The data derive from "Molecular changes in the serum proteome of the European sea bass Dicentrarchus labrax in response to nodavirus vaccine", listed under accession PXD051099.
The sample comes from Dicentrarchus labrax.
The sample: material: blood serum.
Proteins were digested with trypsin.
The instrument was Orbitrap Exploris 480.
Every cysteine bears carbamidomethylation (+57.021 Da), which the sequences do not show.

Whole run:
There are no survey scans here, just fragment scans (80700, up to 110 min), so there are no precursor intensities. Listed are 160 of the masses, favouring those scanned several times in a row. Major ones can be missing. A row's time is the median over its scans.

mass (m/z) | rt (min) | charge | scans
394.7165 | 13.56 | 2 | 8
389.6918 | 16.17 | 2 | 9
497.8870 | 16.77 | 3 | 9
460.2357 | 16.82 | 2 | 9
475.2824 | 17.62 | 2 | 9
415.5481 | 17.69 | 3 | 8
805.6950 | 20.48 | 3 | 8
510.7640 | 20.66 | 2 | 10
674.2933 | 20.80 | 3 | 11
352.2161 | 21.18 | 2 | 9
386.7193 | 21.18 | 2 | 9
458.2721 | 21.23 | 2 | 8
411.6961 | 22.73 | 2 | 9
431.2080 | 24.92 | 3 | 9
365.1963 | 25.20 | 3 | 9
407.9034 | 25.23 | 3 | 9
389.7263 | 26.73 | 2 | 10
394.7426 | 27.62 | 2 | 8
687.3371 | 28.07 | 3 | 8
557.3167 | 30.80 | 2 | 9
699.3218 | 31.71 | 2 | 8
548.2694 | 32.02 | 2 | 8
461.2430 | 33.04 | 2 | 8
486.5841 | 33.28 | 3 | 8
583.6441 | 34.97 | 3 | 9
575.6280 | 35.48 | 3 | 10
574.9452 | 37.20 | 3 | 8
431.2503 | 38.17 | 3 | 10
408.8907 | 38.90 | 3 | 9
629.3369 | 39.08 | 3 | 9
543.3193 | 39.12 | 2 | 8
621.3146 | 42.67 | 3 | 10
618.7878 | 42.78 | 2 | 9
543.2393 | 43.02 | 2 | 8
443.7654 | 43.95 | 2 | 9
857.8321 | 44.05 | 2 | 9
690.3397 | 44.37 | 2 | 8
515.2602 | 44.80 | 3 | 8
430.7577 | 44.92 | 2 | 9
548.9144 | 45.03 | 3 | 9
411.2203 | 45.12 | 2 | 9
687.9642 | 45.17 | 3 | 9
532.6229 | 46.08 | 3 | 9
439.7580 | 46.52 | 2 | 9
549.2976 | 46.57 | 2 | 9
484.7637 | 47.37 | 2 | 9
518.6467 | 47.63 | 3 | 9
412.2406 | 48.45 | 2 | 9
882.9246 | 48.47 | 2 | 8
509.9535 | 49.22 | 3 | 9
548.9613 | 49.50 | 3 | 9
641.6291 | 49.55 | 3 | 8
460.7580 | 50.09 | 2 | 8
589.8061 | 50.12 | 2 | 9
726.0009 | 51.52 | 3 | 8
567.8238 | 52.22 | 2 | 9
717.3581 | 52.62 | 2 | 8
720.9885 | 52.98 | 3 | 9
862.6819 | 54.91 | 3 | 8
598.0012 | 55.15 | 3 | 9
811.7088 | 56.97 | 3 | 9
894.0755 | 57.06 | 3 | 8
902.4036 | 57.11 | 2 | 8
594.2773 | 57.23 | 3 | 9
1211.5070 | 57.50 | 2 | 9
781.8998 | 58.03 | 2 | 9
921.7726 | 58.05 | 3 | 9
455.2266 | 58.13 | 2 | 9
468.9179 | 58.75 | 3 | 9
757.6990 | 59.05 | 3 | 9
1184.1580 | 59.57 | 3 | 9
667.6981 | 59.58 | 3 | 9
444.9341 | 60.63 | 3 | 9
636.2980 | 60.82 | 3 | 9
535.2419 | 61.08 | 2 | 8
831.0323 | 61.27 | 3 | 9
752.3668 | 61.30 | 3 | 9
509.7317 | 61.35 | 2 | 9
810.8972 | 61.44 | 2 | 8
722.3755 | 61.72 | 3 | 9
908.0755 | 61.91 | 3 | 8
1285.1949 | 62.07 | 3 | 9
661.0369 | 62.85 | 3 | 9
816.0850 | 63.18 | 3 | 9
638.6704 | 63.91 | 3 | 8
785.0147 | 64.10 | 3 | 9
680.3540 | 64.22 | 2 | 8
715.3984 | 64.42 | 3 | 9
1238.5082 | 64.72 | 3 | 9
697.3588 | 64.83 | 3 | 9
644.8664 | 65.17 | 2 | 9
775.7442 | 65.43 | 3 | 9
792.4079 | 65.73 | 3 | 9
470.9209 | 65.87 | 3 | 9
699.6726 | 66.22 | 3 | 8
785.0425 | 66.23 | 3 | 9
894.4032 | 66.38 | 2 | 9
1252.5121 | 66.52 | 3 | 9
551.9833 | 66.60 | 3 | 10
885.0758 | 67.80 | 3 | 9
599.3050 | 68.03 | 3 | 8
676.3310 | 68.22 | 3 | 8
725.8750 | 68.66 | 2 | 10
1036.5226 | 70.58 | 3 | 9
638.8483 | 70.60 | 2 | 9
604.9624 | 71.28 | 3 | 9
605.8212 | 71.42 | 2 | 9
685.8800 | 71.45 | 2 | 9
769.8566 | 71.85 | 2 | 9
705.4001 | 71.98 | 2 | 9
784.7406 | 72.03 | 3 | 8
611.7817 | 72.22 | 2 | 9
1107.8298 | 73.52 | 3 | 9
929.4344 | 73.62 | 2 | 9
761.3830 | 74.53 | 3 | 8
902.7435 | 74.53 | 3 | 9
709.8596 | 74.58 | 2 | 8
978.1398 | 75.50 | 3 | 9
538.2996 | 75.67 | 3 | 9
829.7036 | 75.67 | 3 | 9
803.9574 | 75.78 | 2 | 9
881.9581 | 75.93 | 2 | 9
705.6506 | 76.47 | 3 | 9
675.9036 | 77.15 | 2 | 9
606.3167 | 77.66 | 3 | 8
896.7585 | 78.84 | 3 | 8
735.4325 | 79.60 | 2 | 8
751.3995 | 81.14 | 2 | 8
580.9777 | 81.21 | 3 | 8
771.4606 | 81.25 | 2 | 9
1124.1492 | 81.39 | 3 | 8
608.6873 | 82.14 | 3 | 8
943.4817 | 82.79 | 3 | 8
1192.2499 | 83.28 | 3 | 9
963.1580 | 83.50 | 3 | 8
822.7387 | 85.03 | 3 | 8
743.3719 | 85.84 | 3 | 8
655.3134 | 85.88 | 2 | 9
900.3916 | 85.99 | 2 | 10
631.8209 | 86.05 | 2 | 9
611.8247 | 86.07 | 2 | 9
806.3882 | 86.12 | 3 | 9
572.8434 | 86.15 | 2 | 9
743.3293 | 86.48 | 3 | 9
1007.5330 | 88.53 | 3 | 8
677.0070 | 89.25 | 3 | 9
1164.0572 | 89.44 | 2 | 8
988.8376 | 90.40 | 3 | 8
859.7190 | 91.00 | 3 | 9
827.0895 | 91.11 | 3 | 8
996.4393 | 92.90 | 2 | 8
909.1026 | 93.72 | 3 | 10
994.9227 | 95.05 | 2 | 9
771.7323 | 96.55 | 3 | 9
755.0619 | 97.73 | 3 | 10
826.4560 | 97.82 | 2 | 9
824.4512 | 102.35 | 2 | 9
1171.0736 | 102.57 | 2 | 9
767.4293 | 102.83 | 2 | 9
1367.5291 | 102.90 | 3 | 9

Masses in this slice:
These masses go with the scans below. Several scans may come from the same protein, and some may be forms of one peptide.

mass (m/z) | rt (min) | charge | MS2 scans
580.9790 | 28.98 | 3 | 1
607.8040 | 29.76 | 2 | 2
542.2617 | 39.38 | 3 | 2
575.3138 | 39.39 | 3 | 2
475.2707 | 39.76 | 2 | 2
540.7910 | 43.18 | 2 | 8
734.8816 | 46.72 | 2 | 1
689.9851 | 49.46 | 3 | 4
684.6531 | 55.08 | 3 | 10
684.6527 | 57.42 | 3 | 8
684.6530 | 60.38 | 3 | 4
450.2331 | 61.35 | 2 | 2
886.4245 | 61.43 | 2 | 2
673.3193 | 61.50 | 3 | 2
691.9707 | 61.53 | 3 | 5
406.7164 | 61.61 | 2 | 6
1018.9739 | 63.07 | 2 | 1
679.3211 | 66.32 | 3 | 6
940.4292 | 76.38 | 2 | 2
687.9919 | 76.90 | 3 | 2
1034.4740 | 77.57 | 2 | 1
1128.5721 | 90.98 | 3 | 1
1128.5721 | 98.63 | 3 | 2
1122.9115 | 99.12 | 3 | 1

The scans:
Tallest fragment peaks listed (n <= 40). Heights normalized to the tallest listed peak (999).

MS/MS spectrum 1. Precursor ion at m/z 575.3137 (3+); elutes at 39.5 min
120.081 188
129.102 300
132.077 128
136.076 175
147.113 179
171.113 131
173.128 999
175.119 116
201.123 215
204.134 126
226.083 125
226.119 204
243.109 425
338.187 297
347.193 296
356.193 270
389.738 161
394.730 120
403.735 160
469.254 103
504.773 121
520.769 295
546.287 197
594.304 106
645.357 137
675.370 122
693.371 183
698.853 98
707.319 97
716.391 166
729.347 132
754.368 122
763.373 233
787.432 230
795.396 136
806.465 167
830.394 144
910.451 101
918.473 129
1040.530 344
Peak labels: y1-18 129.102, b7-18(2+) 338.187, b7(2+) 347.193, y9 787.432, y6 546.287, b2-17(2+) 120.081, b7 693.371, y1 147.113, b8 806.465, y8 716.391, b8(2+) 403.735, y7 645.357, y10 918.473, y2 204.134, b7-18 675.370, b10(2+) 504.773, b8-18(2+) 394.730, b9(2+) 469.254
Proposed sequence: VRAHGATIMAAVGDAVGK, highly likely, 90%
From: Globin domain-containing protein (LOC127357144, A0A8P4KR17)

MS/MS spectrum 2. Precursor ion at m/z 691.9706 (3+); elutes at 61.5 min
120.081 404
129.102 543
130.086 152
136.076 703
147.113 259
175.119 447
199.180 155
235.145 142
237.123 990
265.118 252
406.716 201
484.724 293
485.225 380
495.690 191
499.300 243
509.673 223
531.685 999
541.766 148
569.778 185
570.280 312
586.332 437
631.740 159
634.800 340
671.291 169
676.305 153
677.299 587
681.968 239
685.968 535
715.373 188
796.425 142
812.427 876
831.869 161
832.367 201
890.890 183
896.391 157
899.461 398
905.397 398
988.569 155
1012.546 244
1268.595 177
Peak labels: b8(2+) 531.685, a2 237.123, y7 812.427, Y immonium 136.076, precursor-18(3+) 685.968, y1 175.119, y5 586.332, F immonium 120.081, y8 899.461, y15(2+) 905.397, b2 265.118, y9 1012.546, y4 499.300, y7(2+) 406.716, y14(2+) iso1 832.367, y6 715.373, y14(2+) 831.869, b10(2+) 631.740, y15-18(2+) 896.391
Proposed sequence: TYFSHWSDLSPESPQVR with a calcium ion in place of two protons (+37.947 Da) (unlocalised), highly likely, 90%
From: Globin domain-containing protein (LOC127357144, A0A8P4KR17)

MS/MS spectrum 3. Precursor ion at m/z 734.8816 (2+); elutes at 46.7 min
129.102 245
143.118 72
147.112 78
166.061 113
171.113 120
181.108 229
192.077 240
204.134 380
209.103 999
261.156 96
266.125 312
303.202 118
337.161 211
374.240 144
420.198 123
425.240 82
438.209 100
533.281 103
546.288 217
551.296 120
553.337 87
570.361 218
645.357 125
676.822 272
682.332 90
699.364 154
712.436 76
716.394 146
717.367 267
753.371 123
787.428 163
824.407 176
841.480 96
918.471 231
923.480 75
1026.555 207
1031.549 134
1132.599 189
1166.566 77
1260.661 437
Against scan 1, this peptide measures about 255.17 Da lighter. Shared peaks include scan 1's y1, y2, y6, y7, y8, y9 and y10. Shifted by that mass: scan 1's b7 to 438.209 (b5 here), b8 to 551.296 (b6 here).
Peak labels: b2 209.103, y14 1260.661, y2 204.134, b3 266.125, y1-18 129.102, y10 918.471, a2 181.108, y6 546.288, b4 337.161, y12 1132.599, b9 824.407, y9 787.428, y15(2+) 699.364, y8 716.394, y4 374.240, y11 1031.549, y7 645.357, b5-18 420.198, b8 753.371, internal AV 171.113, b6 551.296, y3 303.202, b6-18 533.281, b5 438.209, b7 682.332, y1 147.112, b13 1166.566, b10 923.480, internal AV-28 143.118
Proposed sequence: AHGATIMAAVGDAVGK, almost certain, 99%
From: Globin domain-containing protein (LOC127357144, A0A8P4KR17)

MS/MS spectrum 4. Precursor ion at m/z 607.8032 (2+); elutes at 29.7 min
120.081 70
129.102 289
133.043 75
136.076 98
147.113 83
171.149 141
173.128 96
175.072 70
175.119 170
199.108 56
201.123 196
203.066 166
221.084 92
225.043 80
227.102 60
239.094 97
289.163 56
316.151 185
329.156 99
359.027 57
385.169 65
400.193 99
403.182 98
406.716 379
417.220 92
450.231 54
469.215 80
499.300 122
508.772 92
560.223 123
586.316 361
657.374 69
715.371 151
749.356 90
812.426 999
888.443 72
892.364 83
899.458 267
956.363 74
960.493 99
Compared with scan 2, this peptide measures about 859.30 Da lighter. Recurring here: scan 2's y1, y4, y6, y7, y7(2+) and y8.
Peak labels: y7 812.426, y7(2+) 406.716, y8 899.458, internal LS 201.123, b3 316.151, y1 175.119, b2 203.066, y6 715.371, y4 499.300, b4 403.182, internal LS-28 173.128, a2 175.072, b4-18 385.169, internal PE 227.102, internal PE-28 199.108, y8(2+) 450.231
Proposed sequence: SDLSPESPQVR, almost certain, 99%
From: Globin domain-containing protein (LOC127357144, A0A8P4KR17)

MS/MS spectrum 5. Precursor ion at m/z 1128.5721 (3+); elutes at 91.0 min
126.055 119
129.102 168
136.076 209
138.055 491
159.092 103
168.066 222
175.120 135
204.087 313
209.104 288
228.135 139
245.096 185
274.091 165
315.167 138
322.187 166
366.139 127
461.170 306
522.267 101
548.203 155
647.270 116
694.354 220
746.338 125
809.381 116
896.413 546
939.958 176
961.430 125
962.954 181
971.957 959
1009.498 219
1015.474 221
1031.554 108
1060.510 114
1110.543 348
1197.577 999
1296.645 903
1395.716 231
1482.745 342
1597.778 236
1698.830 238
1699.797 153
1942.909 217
Peak labels: b2 209.104, b17 1597.778, y1-18 129.102, y9 1031.554
Proposed sequence: AHGATIM[+15.9949]AAVGDAVGKMDDLAGGLISLSELHAFK at M+1, about even, 40%; AHGATIMAAVGDAVGKM[+15.9949]DDLAGGLISLSELHAFK at M+1, less likely, 15%
From: Globin domain-containing protein (LOC127357144, A0A8P4KR17), if the peptide is right

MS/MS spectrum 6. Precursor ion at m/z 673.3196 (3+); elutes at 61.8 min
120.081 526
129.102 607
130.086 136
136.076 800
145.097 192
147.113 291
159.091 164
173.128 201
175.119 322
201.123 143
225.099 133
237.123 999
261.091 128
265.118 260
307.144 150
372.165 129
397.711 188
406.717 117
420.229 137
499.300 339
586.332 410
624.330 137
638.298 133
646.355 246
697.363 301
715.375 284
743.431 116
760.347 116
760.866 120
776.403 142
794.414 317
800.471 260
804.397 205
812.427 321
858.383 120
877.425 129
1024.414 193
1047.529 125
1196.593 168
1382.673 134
Compared with scan 2, this peptide measures about 55.95 Da lighter. Recurring here: scan 2's b2, y1, y4, y5, y6, y7 and y7(2+). Shifted by that mass, divided by the ion's charge: that scan's y15(2+) to 877.425.
Peak labels: a2 237.123, Y immonium 136.076, F immonium 120.081, y5 586.332, y4 499.300, y1 175.119, y7 812.427, y7-18 794.414, y6-18 697.363, y6 715.375, b2 265.118, b8 1024.414, y7-18(2+) 397.711, y11 1196.593, W immonium 159.091, y12 1382.673, internal SH 225.099, internal FSH 372.165, y15(2+) 877.425, y7(2+) 406.717
Proposed sequence: TYFSHWSDLS[-18.0106]PESPQVR, more likely than not, 80%
From: Globin domain-containing protein (LOC127357144, A0A8P4KR17), if the peptide is right

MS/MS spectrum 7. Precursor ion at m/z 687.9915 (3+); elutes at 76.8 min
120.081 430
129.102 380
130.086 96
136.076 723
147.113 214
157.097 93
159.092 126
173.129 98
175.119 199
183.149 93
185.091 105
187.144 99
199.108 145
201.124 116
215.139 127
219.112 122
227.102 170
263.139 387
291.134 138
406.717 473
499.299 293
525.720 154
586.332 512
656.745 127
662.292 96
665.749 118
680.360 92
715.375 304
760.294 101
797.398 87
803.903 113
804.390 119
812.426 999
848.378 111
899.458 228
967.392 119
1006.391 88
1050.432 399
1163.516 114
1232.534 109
Against scan 2, this peptide measures about 11.94 Da lighter. Shared peaks include that scan's y1, y4, y5, y6, y7, y7(2+) and y8. Moved by the same mass, divided by the ion's charge: scan 2's b8(2+) to 525.720.
Peak labels: y7 812.426, Y immonium 136.076, y5 586.332, y7(2+) 406.717, F immonium 120.081, b8 1050.432, a2 263.139, y6 715.375, y4 499.299, y8 899.458, y1 175.119, internal PE 227.102, b8(2+) 525.720, internal PE-28 199.108, b2 291.134, W immonium 159.092, internal LS 201.124, b9 1163.516, b6 848.378, b10-18 1232.534, internal SP 185.091, internal LS-28 173.129, b5 662.292, internal SP-28 157.097
Proposed sequence: [+26.0157]-TYFSHWSDLSPESPQVR, more likely than not, 70%
From: Globin domain-containing protein (LOC127357144, A0A8P4KR17), if the peptide is right

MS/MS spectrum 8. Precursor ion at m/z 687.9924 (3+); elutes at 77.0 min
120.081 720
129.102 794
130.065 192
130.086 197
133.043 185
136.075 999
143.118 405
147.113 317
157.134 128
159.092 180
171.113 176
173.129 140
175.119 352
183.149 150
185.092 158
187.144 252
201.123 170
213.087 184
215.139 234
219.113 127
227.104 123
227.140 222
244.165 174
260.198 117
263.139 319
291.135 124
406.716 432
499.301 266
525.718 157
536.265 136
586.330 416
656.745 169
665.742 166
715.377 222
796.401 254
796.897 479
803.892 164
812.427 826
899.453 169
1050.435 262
Against scan 2, the neutral mass is about 11.93 Da lighter. Shared peaks include that scan's y1, y4, y5, y6, y7, y7(2+) and y8. Moved by the same mass, divided by the ion's charge: scan 2's b8(2+) to 525.718.
Peak labels: Y immonium 136.075, y7 812.427, F immonium 120.081, y7(2+) 406.716, y5 586.330, y1 175.119, a2 263.139, y4 499.301, b8 1050.435, y6 715.377, W immonium 159.092, internal LS 201.123, y8 899.453, y14-18(2+) 803.892, internal SP 185.092, b8(2+) 525.718, internal LS-28 173.129, b2 291.135, internal PE 227.104
Proposed sequence: [+26.0157]-TYFSHWSDLSPESPQVR, more likely than not, 80%
From: Globin domain-containing protein (LOC127357144, A0A8P4KR17), if the peptide is right

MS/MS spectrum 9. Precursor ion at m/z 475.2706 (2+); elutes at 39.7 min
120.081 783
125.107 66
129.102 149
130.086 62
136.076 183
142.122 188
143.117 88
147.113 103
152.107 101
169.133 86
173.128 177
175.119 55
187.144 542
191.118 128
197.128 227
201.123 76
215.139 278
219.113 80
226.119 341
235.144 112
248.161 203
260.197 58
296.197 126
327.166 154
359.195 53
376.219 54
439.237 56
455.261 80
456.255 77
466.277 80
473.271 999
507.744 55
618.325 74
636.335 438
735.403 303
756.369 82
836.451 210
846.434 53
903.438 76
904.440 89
Peak labels: y4 473.271, a2 187.144, y5 636.335, internal PQ 226.119, y6 735.403, b2 215.139, b2-18 197.128, y7 836.451, y2 248.161, Y immonium 136.076, internal TV-28 173.128, internal PQT 327.166, y1-18 129.102, b3-18 296.197, y1 147.113, y4-18 455.261, internal TV 201.123, y5-18 618.325, y1-17 130.086, y3 376.219, y3-17 359.195
Proposed sequence: LTVYPQTK, almost certain, 99%
From: Globin domain-containing protein (LOC127357144, A0A8P4KR17)

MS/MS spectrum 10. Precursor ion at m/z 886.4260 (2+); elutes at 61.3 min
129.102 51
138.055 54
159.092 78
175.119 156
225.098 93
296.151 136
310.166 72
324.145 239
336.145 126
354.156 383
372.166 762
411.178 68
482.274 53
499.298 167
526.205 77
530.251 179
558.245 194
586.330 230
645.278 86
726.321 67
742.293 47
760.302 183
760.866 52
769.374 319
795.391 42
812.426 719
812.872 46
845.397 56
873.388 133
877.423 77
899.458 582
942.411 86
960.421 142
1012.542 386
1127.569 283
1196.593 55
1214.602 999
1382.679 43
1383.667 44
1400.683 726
Compared with scan 4, this peptide measures about 557.25 Da heavier. The peaks in common include that scan's y1, y4, y7 and y8. Moved by the same mass: scan 4's b2 to 760.302 (b6 here), b3 to 873.388 (b7 here), b4 to 960.421 (b8 here).
Peak labels: y11 1214.602, b3 372.166, y12 1400.683, y7 812.426, y8 899.458, y9 1012.542, b3-18 354.156, y13(2+) 769.374, y10 1127.569, internal HW 324.145, y5 586.330, b4 558.245, b6 760.302, a4 530.251, y4 499.298, y1 175.119, b8 960.421, internal HW-28 296.151, b7 873.388, internal SH 225.098, b8-18 942.411, b5 645.278, W immonium 159.092, precursor-18(2+) 877.423, internal HWSD 526.205, internal SHW 411.178, a7 845.397, y11-18 1196.593, y4-17 482.274, y13-17(2+) 760.866, b6-18 742.293, y12-18 1382.679
Proposed sequence: FSHWSDLSPESPQVR, almost certain, 99%
From: Globin domain-containing protein (LOC127357144, A0A8P4KR17)

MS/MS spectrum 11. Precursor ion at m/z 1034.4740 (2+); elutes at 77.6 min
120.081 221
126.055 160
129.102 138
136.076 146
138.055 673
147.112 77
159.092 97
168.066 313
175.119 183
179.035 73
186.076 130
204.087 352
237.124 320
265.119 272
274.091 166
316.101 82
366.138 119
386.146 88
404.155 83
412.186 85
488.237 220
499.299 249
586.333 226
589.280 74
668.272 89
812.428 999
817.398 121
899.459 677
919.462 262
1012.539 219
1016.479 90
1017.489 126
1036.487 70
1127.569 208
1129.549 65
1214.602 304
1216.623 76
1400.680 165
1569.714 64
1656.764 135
Peak labels: none made
Proposed sequence: not identified

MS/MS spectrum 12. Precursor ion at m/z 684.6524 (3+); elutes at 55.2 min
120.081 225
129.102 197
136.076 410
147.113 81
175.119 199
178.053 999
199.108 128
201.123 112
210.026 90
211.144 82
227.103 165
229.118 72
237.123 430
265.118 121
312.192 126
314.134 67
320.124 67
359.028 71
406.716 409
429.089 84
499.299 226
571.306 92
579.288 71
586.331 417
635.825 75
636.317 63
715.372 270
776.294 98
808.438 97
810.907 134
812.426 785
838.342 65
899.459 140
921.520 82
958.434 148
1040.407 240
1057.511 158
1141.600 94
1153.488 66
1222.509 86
Relative to scan 2, this peptide measures about 21.95 Da lighter. Shared peaks include that scan's b2, y1, y4, y5, y6, y7, y7(2+) and y8.
Peak labels: y7 812.426, a2 237.123, y5 586.331, Y immonium 136.076, y7(2+) 406.716, y6 715.372, b8 1040.407, y4 499.299, F immonium 120.081, y1 175.119, internal PE 227.103, y8 899.459, internal PE-28 199.108, b2 265.118, internal LS 201.123, b10-18 1222.509, internal DL 229.118, internal SPE 314.134, b9 1153.488
Proposed sequence: TYFSHW[+15.9949]SDLSPESPQVR, about even, 60%; TYFSH[+15.9949]WSDLSPESPQVR, less likely, 10%
From: Globin domain-containing protein (LOC127357144, A0A8P4KR17), if the peptide is right

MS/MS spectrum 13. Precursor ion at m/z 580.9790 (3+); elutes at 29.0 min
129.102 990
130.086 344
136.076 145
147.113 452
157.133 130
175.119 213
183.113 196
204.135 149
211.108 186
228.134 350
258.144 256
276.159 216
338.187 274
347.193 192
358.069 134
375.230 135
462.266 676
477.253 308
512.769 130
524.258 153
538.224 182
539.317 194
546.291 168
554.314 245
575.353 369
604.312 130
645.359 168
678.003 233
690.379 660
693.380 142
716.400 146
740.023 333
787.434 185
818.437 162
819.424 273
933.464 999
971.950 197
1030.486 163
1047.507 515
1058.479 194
Peak labels: y1-18 129.102, y1 147.113, internal AVG 228.134, y1-17 130.086, b9(2+) 477.253, b7-18(2+) 338.187, b7(2+) 347.193, y9 787.434, y7 645.359, y6 546.291, y2 204.135, y8 716.400, b7 693.380, b10(2+) 512.769
Proposed sequence: VRAHGATIM[+15.9949]AAVGDAVGK at M+1, highly likely, 90%
From: Globin domain-containing protein (LOC127357144, A0A8P4KR17)

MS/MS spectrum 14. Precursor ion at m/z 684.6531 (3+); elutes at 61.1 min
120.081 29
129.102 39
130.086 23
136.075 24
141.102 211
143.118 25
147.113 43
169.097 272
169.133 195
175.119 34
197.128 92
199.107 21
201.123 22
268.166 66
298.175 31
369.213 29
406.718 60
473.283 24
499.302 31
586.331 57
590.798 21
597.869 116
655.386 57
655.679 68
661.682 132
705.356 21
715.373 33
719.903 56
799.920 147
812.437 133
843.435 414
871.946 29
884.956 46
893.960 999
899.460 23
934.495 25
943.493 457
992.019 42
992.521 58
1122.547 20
Peak labels: y7 812.437, y7(2+) 406.718, y5 586.331, y1 175.119, y6 715.373, y4 499.302, F immonium 120.081, Y immonium 136.075, y8 899.460
Proposed sequence: TYFSHW[+15.9949]SDLSPESPQVR, less likely, 30%; TYFSH[+15.9949]WSDLSPESPQVR, less likely, 5%
From: Globin domain-containing protein (LOC127357144, A0A8P4KR17), if the peptide is right

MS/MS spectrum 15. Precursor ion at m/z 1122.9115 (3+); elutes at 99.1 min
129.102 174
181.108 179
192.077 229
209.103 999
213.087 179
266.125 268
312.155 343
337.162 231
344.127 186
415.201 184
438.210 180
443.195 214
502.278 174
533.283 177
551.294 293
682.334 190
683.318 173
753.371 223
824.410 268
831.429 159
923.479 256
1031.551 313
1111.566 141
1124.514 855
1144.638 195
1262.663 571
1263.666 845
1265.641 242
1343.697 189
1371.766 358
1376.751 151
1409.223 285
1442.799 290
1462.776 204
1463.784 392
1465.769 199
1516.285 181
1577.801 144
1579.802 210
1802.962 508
Relative to scan 3, this peptide measures about 1897.96 Da heavier. The peaks in common include that scan's b3, b4, b5, b6, b7, b8, b9 and b10.
Peak labels: b2 209.103, y13 1371.766, y9 1031.551, b6 551.294, y14 1442.799, b3 266.125, b9 824.410, b10 923.479, b14 1265.641, b4 337.162, b8 753.371, y32(2+) 1579.802, y10 1144.638, b7 682.334, b5 438.210, a2 181.108, b6-18 533.283, y4 502.278, y1-18 129.102, y7 831.429
Proposed sequence: AHGATIMAAVGDAVGKMDDLAGGLISLSELHAFK, highly likely, 90%
From: Globin domain-containing protein (LOC127357144, A0A8P4KR17)
Probably mixed in: VPDMPEISLPETLFLNTEAK, charge 2, m/z 1122.58; its peaks: b3 312.155, b4 443.195, y11 1262.663, y13 1462.776

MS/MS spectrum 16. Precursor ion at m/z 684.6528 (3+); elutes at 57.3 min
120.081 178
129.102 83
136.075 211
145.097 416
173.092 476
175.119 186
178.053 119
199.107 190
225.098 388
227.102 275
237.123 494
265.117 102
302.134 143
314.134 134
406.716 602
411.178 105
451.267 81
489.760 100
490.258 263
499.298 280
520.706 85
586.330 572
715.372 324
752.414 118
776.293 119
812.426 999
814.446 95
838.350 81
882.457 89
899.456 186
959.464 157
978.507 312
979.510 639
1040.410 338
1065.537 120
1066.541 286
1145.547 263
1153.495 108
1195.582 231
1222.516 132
Compared with scan 2, the neutral mass is about 21.95 Da lighter. Recurring here: that scan's b2, y1, y4, y5, y6, y7, y7(2+) and y8. Moved by the same mass, divided by the ion's charge: scan 2's b8(2+) to 520.706.
Peak labels: y7 812.426, y7(2+) 406.716, y5 586.330, a2 237.123, internal SH 225.098, b8 1040.410, y6 715.372, y4 499.298, internal PE 227.102, Y immonium 136.075, internal PE-28 199.107, y1 175.119, y8 899.456, F immonium 120.081, internal SPE 314.134, b10-18 1222.516, b9 1153.495, b2 265.117, b8(2+) 520.706, b6 838.350
Proposed sequence: TYFSHW[+15.9949]SDLSPESPQVR, about even, 60%; TYFSH[+15.9949]WSDLSPESPQVR, less likely, 10%
From: Globin domain-containing protein (LOC127357144, A0A8P4KR17), if the peptide is right

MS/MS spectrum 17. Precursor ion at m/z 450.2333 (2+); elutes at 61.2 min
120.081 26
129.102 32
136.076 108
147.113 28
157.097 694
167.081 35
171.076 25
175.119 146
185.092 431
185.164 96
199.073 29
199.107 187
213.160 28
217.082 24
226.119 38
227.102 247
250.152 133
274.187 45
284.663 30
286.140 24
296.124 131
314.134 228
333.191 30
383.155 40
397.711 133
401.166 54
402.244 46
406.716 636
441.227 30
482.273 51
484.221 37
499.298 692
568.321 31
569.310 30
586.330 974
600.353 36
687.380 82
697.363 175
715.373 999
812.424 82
Against scan 4, the neutral mass is about 315.14 Da lighter. The peaks in common include that scan's y1, y4, y6, y7 and y7(2+).
Peak labels: y6 715.373, y5 586.330, a2 157.097, y4 499.298, y7(2+) 406.716, b2 185.092, internal PE 227.102, b3 314.134, internal PE-28 199.107, y6-18 697.363, y1 175.119, y4(2+) 250.152, y7-18(2+) 397.711, b3-18 296.124, y7 812.424, b4 401.166, y4-17 482.273, y3 402.244, y2 274.187, b4-18 383.155, internal PQ 226.119, b2-18 167.081, y5-18 568.321, precursor-18(2+) 441.227, y5-18(2+) 284.663, internal ES-18 199.073, a3 286.140, internal ES 217.082
Proposed sequence: SPESPQVR, almost certain, 99%
From: Globin domain-containing protein (LOC127357144, A0A8P4KR17)

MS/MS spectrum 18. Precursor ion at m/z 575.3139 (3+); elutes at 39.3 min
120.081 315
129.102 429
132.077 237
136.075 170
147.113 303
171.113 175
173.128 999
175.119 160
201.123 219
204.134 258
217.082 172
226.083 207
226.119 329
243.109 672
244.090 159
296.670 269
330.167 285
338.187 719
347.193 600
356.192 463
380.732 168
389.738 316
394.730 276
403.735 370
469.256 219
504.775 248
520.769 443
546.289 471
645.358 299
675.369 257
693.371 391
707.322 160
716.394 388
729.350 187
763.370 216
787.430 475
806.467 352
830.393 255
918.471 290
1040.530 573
The same precursor as scan 1 and at about the same time. Shared peaks include that scan's b10(2+), y1, y2, y6, y7, y8, y9 and y10.
Peak labels: b7-18(2+) 338.187, b7(2+) 347.193, y9 787.430, y6 546.289, y1-18 129.102, y8 716.394, b8(2+) 403.735, b8 806.467, b2-17(2+) 120.081, y1 147.113, y7 645.358, y10 918.471, b8-18(2+) 394.730, b6(2+) 296.670, y2 204.134, b7-18 675.369, b10(2+) 504.775, b9(2+) 469.256, internal AV 171.113
Proposed sequence: VRAHGATIMAAVGDAVGK, almost certain, 99%
From: Globin domain-containing protein (LOC127357144, A0A8P4KR17)

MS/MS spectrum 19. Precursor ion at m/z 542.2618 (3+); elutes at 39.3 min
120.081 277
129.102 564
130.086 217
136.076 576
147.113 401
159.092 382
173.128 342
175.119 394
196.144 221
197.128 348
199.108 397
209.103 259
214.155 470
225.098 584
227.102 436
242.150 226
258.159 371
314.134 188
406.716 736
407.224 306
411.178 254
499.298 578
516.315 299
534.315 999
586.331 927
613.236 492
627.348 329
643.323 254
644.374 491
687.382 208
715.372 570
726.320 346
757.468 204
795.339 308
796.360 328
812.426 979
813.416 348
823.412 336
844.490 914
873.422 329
Against scan 10, the neutral mass is about 147.07 Da lighter. The peaks in common include that scan's y1, y4, y5 and y7. Moved by the same mass: that scan's b3 to 225.098 (b2 here), b4 to 411.178 (b3 here), b6 to 613.236 (b5 here), b7 to 726.320 (b6 here).
Peak labels: y7 812.426, y5 586.331, y7(2+) 406.716, b2 225.098, y4 499.298, y6 715.372, b5 613.236, y1 175.119, W immonium 159.092, b6 726.320, b7-18 795.339, b3 411.178, internal SPE 314.134
Proposed sequence: SHWSDLSPESPQVR, almost certain, 99%
From: Globin domain-containing protein (LOC127357144, A0A8P4KR17)

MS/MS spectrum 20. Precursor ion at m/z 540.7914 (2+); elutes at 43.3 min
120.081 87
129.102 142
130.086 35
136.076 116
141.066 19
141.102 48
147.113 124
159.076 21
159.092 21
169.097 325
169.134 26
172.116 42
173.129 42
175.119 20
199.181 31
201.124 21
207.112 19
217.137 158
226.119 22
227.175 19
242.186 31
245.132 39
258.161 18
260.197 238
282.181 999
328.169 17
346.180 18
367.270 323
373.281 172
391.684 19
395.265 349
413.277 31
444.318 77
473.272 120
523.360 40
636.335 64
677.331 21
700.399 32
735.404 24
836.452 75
Relative to scan 9, this peptide measures about 131.04 Da heavier. The peaks in common include scan 9's y1, y4, y5, y6 and y7. Moved by the same mass: scan 9's b2 to 346.180 (b3 here).
Peak labels: a2 217.137, y1-18 129.102, y1 147.113, y4 473.272, Y immonium 136.076, y7 836.452, y5 636.335, b2 245.132, y1-17 130.086, y6 735.404, b3 346.180, b3-18 328.169
Proposed sequence: MLTVYPQTK, almost certain, 99%
From: Globin domain-containing protein (LOC127357144, A0A8P4KR17)

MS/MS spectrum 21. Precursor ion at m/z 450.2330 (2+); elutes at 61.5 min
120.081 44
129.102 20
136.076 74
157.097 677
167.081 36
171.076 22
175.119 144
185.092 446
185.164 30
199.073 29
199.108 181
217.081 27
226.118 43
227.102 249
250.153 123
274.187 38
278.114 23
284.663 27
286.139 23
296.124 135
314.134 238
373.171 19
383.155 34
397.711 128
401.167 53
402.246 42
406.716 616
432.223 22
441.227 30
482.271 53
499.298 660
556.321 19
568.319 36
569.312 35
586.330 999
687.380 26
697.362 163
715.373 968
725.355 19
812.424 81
The same precursor as scan 17 and at about the same time. Shared peaks include that scan's y2, y3, y4, y4(2+), y5, y6, y7 and y7(2+).
Peak labels: y5 586.330, y6 715.373, a2 157.097, y4 499.298, y7(2+) 406.716, b2 185.092, internal PE 227.102, b3 314.134, internal PE-28 199.108, y6-18 697.362, y1 175.119, b3-18 296.124, y7-18(2+) 397.711, y4(2+) 250.153, y7 812.424, y4-17 482.271, b4 401.167, internal PQ 226.118, y3 402.246, y2 274.187, y5-18 568.319, b2-18 167.081, b4-18 383.155, precursor-18(2+) 441.227, internal ES-18 199.073, y5-18(2+) 284.663, internal ES 217.081, a3 286.139, a4 373.171
Proposed sequence: SPESPQVR, almost certain, 99%
From: Globin domain-containing protein (LOC127357144, A0A8P4KR17)

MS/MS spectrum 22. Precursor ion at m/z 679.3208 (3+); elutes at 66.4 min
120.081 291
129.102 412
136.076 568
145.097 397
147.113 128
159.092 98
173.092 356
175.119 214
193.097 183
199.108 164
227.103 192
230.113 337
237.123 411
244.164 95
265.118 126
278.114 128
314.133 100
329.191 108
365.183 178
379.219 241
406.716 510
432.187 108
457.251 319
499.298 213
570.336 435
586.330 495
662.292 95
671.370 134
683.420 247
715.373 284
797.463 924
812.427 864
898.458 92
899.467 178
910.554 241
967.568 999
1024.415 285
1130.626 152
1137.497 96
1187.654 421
Compared with scan 2, the neutral mass is about 37.95 Da lighter. The peaks in common include that scan's b2, y1, y4, y5, y6, y7 and y7(2+).
Peak labels: y7 812.427, Y immonium 136.076, y7(2+) 406.716, y5 586.330, a2 237.123, F immonium 120.081, b8 1024.415, y6 715.373, y1 175.119, y4 499.298, b2 265.118, internal SPE 314.133, W immonium 159.092, b9 1137.497
Proposed sequence: TYFSHWSDLSPESPQVR, almost certain, 99%
From: Globin domain-containing protein (LOC127357144, A0A8P4KR17)

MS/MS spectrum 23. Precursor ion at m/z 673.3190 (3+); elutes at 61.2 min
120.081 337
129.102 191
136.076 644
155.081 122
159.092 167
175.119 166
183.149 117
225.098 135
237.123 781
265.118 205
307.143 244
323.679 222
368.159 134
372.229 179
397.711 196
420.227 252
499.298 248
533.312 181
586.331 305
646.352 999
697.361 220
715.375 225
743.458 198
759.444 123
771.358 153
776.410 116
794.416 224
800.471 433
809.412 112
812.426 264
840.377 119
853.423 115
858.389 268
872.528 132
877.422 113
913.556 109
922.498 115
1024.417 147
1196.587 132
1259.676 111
Relative to scan 22, this peptide measures about 18.01 Da lighter. The peaks in common include scan 22's b2, b8, y1, y4 and y5. Moved by the same mass, divided by the ion's charge: that scan's y6 to 697.361, y7 to 794.416, y7(2+) to 397.711.
Peak labels: a2 237.123, Y immonium 136.076, F immonium 120.081, y5 586.331, y4 499.298, y7 794.416, y6 697.361, b2 265.118, y7(2+) 397.711, W immonium 159.092, y1 175.119, b8 1024.417, internal SH 225.098, y11 1196.587, y7-18 776.410, y15(2+) 877.422
Proposed sequence: TYFSHWSDLSPE[-18.0106]SPQVR, more likely than not, 65%; TYFSHWSDLS[-18.0106]PESPQVR, less likely, 15%
From: Globin domain-containing protein (LOC127357144, A0A8P4KR17), if the peptide is right

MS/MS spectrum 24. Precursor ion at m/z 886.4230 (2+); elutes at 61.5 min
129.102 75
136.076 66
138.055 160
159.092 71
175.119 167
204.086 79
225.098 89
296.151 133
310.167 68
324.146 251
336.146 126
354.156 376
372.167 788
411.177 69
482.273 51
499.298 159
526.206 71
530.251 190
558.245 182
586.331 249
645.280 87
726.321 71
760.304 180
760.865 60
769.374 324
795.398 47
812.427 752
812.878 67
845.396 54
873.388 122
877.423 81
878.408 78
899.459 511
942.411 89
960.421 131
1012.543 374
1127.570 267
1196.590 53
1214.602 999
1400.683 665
The same precursor as scan 10 and at about the same time. The peaks in common include scan 10's y5, y7, y8, y9, y10, y11, y12 and y13(2+).
Peak labels: y11 1214.602, b3 372.167, y7 812.427, y12 1400.683, y8 899.459, b3-18 354.156, y9 1012.543, y13(2+) 769.374, y10 1127.570, internal HW 324.146, y5 586.331, a4 530.251, b4 558.245, b6 760.304, y1 175.119, y4 499.298, internal HW-28 296.151, b8 960.421, b7 873.388, internal SH 225.098, b8-18 942.411, b5 645.280, precursor-18(2+) 877.423, internal HWSD 526.206, W immonium 159.092, internal SHW 411.177, y13-17(2+) 760.865, a7 845.396, y11-18 1196.590, y4-17 482.273, y7-17 795.398
Proposed sequence: FSHWSDLSPESPQVR, almost certain, 99%
From: Globin domain-containing protein (LOC127357144, A0A8P4KR17)

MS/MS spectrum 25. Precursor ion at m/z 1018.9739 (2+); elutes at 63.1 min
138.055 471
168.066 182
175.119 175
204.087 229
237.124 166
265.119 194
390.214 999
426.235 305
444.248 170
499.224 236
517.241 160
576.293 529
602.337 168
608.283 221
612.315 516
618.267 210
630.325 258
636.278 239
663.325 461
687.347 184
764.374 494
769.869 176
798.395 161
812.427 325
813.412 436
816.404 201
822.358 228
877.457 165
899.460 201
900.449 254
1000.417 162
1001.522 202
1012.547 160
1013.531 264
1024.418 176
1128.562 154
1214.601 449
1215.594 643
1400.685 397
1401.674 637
Relative to scan 22, this peptide measures about 0.99 Da heavier. The peaks in common include that scan's b2, b8 and y1. Moved by the same mass: that scan's y7 to 813.412.
Peak labels: y11 1215.594, y12 1401.674, y7 813.412, y9 1013.531, y8 900.449, b5 636.278, b4 499.224, b6 822.358, a5 608.283, b5-18 618.267, b2 265.119, y13(2+) 769.869, b8 1024.418, y1 175.119, a2 237.124, y10 1128.562
Proposed sequence: TYFSHWSDLSPESPQ[+0.9840]VR, highly likely, 90%
From: Globin domain-containing protein (LOC127357144, A0A8P4KR17)

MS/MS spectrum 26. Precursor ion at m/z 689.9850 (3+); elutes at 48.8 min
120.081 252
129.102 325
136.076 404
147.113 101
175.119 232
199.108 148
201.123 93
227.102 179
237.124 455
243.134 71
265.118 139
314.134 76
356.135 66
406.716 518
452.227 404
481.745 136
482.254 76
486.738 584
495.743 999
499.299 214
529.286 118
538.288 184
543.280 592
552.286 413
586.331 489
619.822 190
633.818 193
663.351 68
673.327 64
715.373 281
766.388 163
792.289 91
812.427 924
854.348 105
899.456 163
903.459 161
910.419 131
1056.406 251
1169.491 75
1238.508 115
Against scan 22, the neutral mass is about 31.99 Da heavier. Shared peaks include that scan's b2, y1, y4, y5, y6, y7 and y7(2+). Shifted by that mass: that scan's b8 to 1056.406, b9 to 1169.491.
Peak labels: y7 812.427, y7(2+) 406.716, y5 586.331, a2 237.124, Y immonium 136.076, y6 715.373, F immonium 120.081, b8 1056.406, y1 175.119, y4 499.299, internal PE 227.102, y8 899.456, internal PE-28 199.108, b2 265.118, b10-18 1238.508, b6 854.348, internal LS 201.123, internal SPE 314.134, b9 1169.491, internal HW[+31.9898] 356.135
Proposed sequence: TYFSHW[+31.9898]SDLSPESPQVR, highly likely, 85%
From: Globin domain-containing protein (LOC127357144, A0A8P4KR17)

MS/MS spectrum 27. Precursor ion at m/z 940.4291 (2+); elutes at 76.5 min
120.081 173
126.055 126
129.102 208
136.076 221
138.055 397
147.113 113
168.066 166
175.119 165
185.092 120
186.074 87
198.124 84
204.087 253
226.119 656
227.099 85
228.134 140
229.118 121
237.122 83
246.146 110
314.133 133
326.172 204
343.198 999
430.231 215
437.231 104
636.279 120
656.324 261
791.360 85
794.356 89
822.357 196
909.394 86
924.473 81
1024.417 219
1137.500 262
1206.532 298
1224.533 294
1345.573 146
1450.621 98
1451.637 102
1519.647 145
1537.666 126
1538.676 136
Compared with scan 22, the neutral mass is about 156.10 Da lighter. Recurring here: scan 22's b8 and b9. Shifted by that mass: scan 22's y4 to 343.198 (y3 here), y5 to 430.231 (y4 here), y7 to 656.324 (y6 here).
Peak labels: y3 343.198, internal PQ 226.119, b10-18 1206.532, b10 1224.533, b9 1137.500, y6 656.324, Y immonium 136.076, b8 1024.417, y4 430.231, y3-17 326.172, b6 822.357, F immonium 120.081, b13-18 1519.647, y2-18 228.134, b13 iso1 1538.676, internal SPE 314.133, b13 1537.666, y2-17 229.118, b5 636.279, internal SP 185.092, y2 246.146, y13-17 1451.637, b12 1450.621, b7 909.394, internal PQ-28 198.124, a2 237.122
Proposed sequence: TYFSHWSDLSPESPQV, almost certain, 99%
From: Globin domain-containing protein (LOC127357144, A0A8P4KR17)

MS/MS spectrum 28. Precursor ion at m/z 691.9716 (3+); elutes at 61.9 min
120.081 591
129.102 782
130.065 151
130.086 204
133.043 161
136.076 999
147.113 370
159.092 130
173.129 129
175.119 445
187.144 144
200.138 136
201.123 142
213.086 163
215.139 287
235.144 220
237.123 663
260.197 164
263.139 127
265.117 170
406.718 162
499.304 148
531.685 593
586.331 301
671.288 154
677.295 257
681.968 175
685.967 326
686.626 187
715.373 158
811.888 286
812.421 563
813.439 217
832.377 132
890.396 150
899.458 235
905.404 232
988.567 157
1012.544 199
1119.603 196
The same precursor as scan 2 and at about the same time. The peaks in common include scan 2's y4, y5, y6, y7, y7(2+), y8, y9 and y15(2+).
Peak labels: Y immonium 136.076, a2 237.123, b8(2+) 531.685, F immonium 120.081, y7 812.421, y1 175.119, precursor-18(3+) 685.967, y5 586.331, y8 899.458, y15(2+) 905.404, y9 1012.544, b2 265.117, y7(2+) 406.718, y6 715.373, y4 499.304, internal LS 201.123, W immonium 159.092, internal LS-28 173.129
Proposed sequence: TYFSHWSDLSPESPQVR + a calcium ion in place of two protons (+37.947 Da) (site open), highly likely, 90%
From: Globin domain-containing protein (LOC127357144, A0A8P4KR17)

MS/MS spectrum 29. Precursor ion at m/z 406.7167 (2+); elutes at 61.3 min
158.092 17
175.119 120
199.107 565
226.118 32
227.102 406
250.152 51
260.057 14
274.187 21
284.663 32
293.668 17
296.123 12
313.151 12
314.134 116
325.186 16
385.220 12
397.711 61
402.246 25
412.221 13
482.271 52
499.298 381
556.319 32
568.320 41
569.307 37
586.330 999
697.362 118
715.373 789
Relative to scan 21, this peptide measures about 87.03 Da lighter. Recurring here: that scan's y1, y2, y3, y4, y4(2+), y5 and y6. Moved by the same mass: that scan's b3 to 227.102 (b2 here), b4 to 314.134 (b3 here).
Peak labels: y5 586.330, y6 715.373, a2 199.107, b2 227.102, y4 499.298, y1 175.119, y6-18 697.362, b3 314.134, precursor-18(2+) 397.711, y4-17 482.271, y4(2+) 250.152, y5-18 568.320, y5-17 569.307, y5-18(2+) 284.663, internal PQ 226.118, y3 402.246, y2 274.187, y1-17 158.092, y5(2+) 293.668, internal PQV 325.186, internal SPQV 412.221, internal SPQ 313.151, y3-17 385.220, b3-18 296.123
Proposed sequence: PESPQVR, almost certain, 99%
From: Globin domain-containing protein (LOC127357144, A0A8P4KR17)

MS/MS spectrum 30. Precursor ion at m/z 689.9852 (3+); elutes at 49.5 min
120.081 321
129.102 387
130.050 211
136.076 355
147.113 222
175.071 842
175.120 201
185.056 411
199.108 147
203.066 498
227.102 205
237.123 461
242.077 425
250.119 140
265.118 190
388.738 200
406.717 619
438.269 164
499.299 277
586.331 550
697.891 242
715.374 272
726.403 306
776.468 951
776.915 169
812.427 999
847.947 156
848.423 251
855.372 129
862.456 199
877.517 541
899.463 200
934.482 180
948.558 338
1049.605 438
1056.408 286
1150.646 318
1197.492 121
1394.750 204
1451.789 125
The same precursor as scan 26. The peaks in common include scan 26's b8, y1, y4, y5, y6, y7, y7(2+) and y8.
Peak labels: y7 812.427, y7(2+) 406.717, y5 586.331, a2 237.123, Y immonium 136.076, F immonium 120.081, b8 1056.408, y4 499.299, y6 715.374, y1 175.120, y8 899.463, b2 265.118
Proposed sequence: TYFSHW[+31.9898]SDLSPESPQVR, more likely than not, 80%
From: Globin domain-containing protein (LOC127357144, A0A8P4KR17), if the peptide is right

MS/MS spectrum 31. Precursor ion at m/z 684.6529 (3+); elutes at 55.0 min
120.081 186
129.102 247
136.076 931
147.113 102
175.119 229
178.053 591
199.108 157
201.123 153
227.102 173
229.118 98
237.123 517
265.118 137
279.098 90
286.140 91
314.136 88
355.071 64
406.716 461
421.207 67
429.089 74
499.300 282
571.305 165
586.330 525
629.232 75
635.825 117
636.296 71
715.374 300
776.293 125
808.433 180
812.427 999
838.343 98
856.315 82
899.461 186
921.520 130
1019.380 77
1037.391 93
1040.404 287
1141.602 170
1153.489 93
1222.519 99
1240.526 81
Against scan 22, the neutral mass is about 16.00 Da heavier. The peaks in common include scan 22's b2, y1, y4, y5, y6, y7 and y7(2+). Moved by the same mass: scan 22's b8 to 1040.404, b9 to 1153.489.
Peak labels: y7 812.427, Y immonium 136.076, y5 586.330, a2 237.123, y7(2+) 406.716, y6 715.374, b8 1040.404, y4 499.300, y1 175.119, y8 899.461, F immonium 120.081, internal PE 227.102, internal PE-28 199.108, internal LS 201.123, b2 265.118, b10-18 1222.519, b6 838.343, internal DL 229.118, b9 1153.489, internal SPE 314.136, b10 1240.526
Proposed sequence: TYFSHW[+15.9949]SDLSPESPQVR, about even, 60%; TYFSH[+15.9949]WSDLSPESPQVR, less likely, 10%
From: Globin domain-containing protein (LOC127357144, A0A8P4KR17), if the peptide is right

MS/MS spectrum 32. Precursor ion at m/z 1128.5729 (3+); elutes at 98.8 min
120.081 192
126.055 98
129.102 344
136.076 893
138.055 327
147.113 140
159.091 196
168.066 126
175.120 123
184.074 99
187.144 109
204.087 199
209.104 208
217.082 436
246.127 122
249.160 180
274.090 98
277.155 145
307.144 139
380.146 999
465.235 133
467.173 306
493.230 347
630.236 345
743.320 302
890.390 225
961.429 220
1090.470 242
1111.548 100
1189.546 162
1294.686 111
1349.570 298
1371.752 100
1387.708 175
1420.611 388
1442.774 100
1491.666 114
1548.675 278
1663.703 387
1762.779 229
Peak labels: y1-18 129.102, b2 209.104, F immonium 120.081, y2-17 277.155, y1 147.113, y13 1371.752, b24-17(2+) 1111.548, y14 1442.774
Proposed sequence: AHGATIM[+15.9949]AAVGDAVGKMDDLAGGLISLSELHAFK at M+1, about even, 40%; AHGATIMAAVGDAVGKM[+15.9949]DDLAGGLISLSELHAFK at M+1, less likely, 20%
From: Globin domain-containing protein (LOC127357144, A0A8P4KR17), if the peptide is right

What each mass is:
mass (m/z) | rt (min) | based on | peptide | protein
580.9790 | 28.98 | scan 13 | VRAHGATIM[+15.9949]AAVGDAVGK at M+1 | Globin domain-containing protein (A0A8P4KR17)
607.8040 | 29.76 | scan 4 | SDLSPESPQVR | Globin domain-containing protein (A0A8P4KR17)
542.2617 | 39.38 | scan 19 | SHWSDLSPESPQVR | Globin domain-containing protein (A0A8P4KR17)
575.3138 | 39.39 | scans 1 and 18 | VRAHGATIMAAVGDAVGK | Globin domain-containing protein (A0A8P4KR17)
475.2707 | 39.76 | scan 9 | LTVYPQTK | Globin domain-containing protein (A0A8P4KR17)
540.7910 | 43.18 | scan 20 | MLTVYPQTK | Globin domain-containing protein (A0A8P4KR17)
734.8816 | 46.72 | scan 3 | AHGATIMAAVGDAVGK | Globin domain-containing protein (A0A8P4KR17)
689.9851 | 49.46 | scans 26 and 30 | TYFSHW[+31.9898]SDLSPESPQVR | Globin domain-containing protein (A0A8P4KR17)
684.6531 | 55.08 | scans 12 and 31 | TYFSHW[+15.9949]SDLSPESPQVR (uncertain) | Globin domain-containing protein (A0A8P4KR17), if the peptide is right
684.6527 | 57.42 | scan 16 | TYFSHW[+15.9949]SDLSPESPQVR (uncertain) | Globin domain-containing protein (A0A8P4KR17), if the peptide is right
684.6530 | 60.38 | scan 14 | TYFSHW[+15.9949]SDLSPESPQVR (only a guess) | Globin domain-containing protein (A0A8P4KR17), if the peptide is right
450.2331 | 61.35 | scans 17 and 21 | SPESPQVR | Globin domain-containing protein (A0A8P4KR17)
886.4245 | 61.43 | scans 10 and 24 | FSHWSDLSPESPQVR | Globin domain-containing protein (A0A8P4KR17)
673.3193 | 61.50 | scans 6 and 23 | TYFSHWSDLS[-18.0106]PESPQVR (uncertain) | Globin domain-containing protein (A0A8P4KR17), if the peptide is right
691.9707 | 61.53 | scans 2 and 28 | TYFSHWSDLSPESPQVR + a calcium ion in place of two protons (+37.947 Da) (site open) | Globin domain-containing protein (A0A8P4KR17)
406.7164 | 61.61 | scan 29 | PESPQVR | Globin domain-containing protein (A0A8P4KR17)
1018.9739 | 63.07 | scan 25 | TYFSHWSDLSPESPQ[+0.9840]VR | Globin domain-containing protein (A0A8P4KR17)
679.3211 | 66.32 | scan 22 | TYFSHWSDLSPESPQVR | Globin domain-containing protein (A0A8P4KR17)
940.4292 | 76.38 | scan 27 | TYFSHWSDLSPESPQV | Globin domain-containing protein (A0A8P4KR17)
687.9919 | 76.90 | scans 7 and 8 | [+26.0157]-TYFSHWSDLSPESPQVR (uncertain) | Globin domain-containing protein (A0A8P4KR17), if the peptide is right
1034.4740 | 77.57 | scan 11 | unknown | -
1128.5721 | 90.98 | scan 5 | AHGATIM[+15.9949]AAVGDAVGKMDDLAGGLISLSELHAFK at M+1 (only a guess) | Globin domain-containing protein (A0A8P4KR17), if the peptide is right
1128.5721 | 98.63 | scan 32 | AHGATIM[+15.9949]AAVGDAVGKMDDLAGGLISLSELHAFK at M+1 (only a guess) | Globin domain-containing protein (A0A8P4KR17), if the peptide is right
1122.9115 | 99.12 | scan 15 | AHGATIMAAVGDAVGKMDDLAGGLISLSELHAFK | Globin domain-containing protein (A0A8P4KR17)

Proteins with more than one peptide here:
- Scans 1, 2, 3, 4, 9, 10, 13, 15, 17, 18, 19, 20, 21, 22, 24, 25, 26, 27, 28 and 29: 12 peptides of Globin domain-containing protein (LOC127357144, A0A8P4KR17). These scans cover residues 47-106 of its 157 residues. Scans 5, 6, 7, 8, 12, 14, 16, 23, 30, 31 and 32 may belong here too.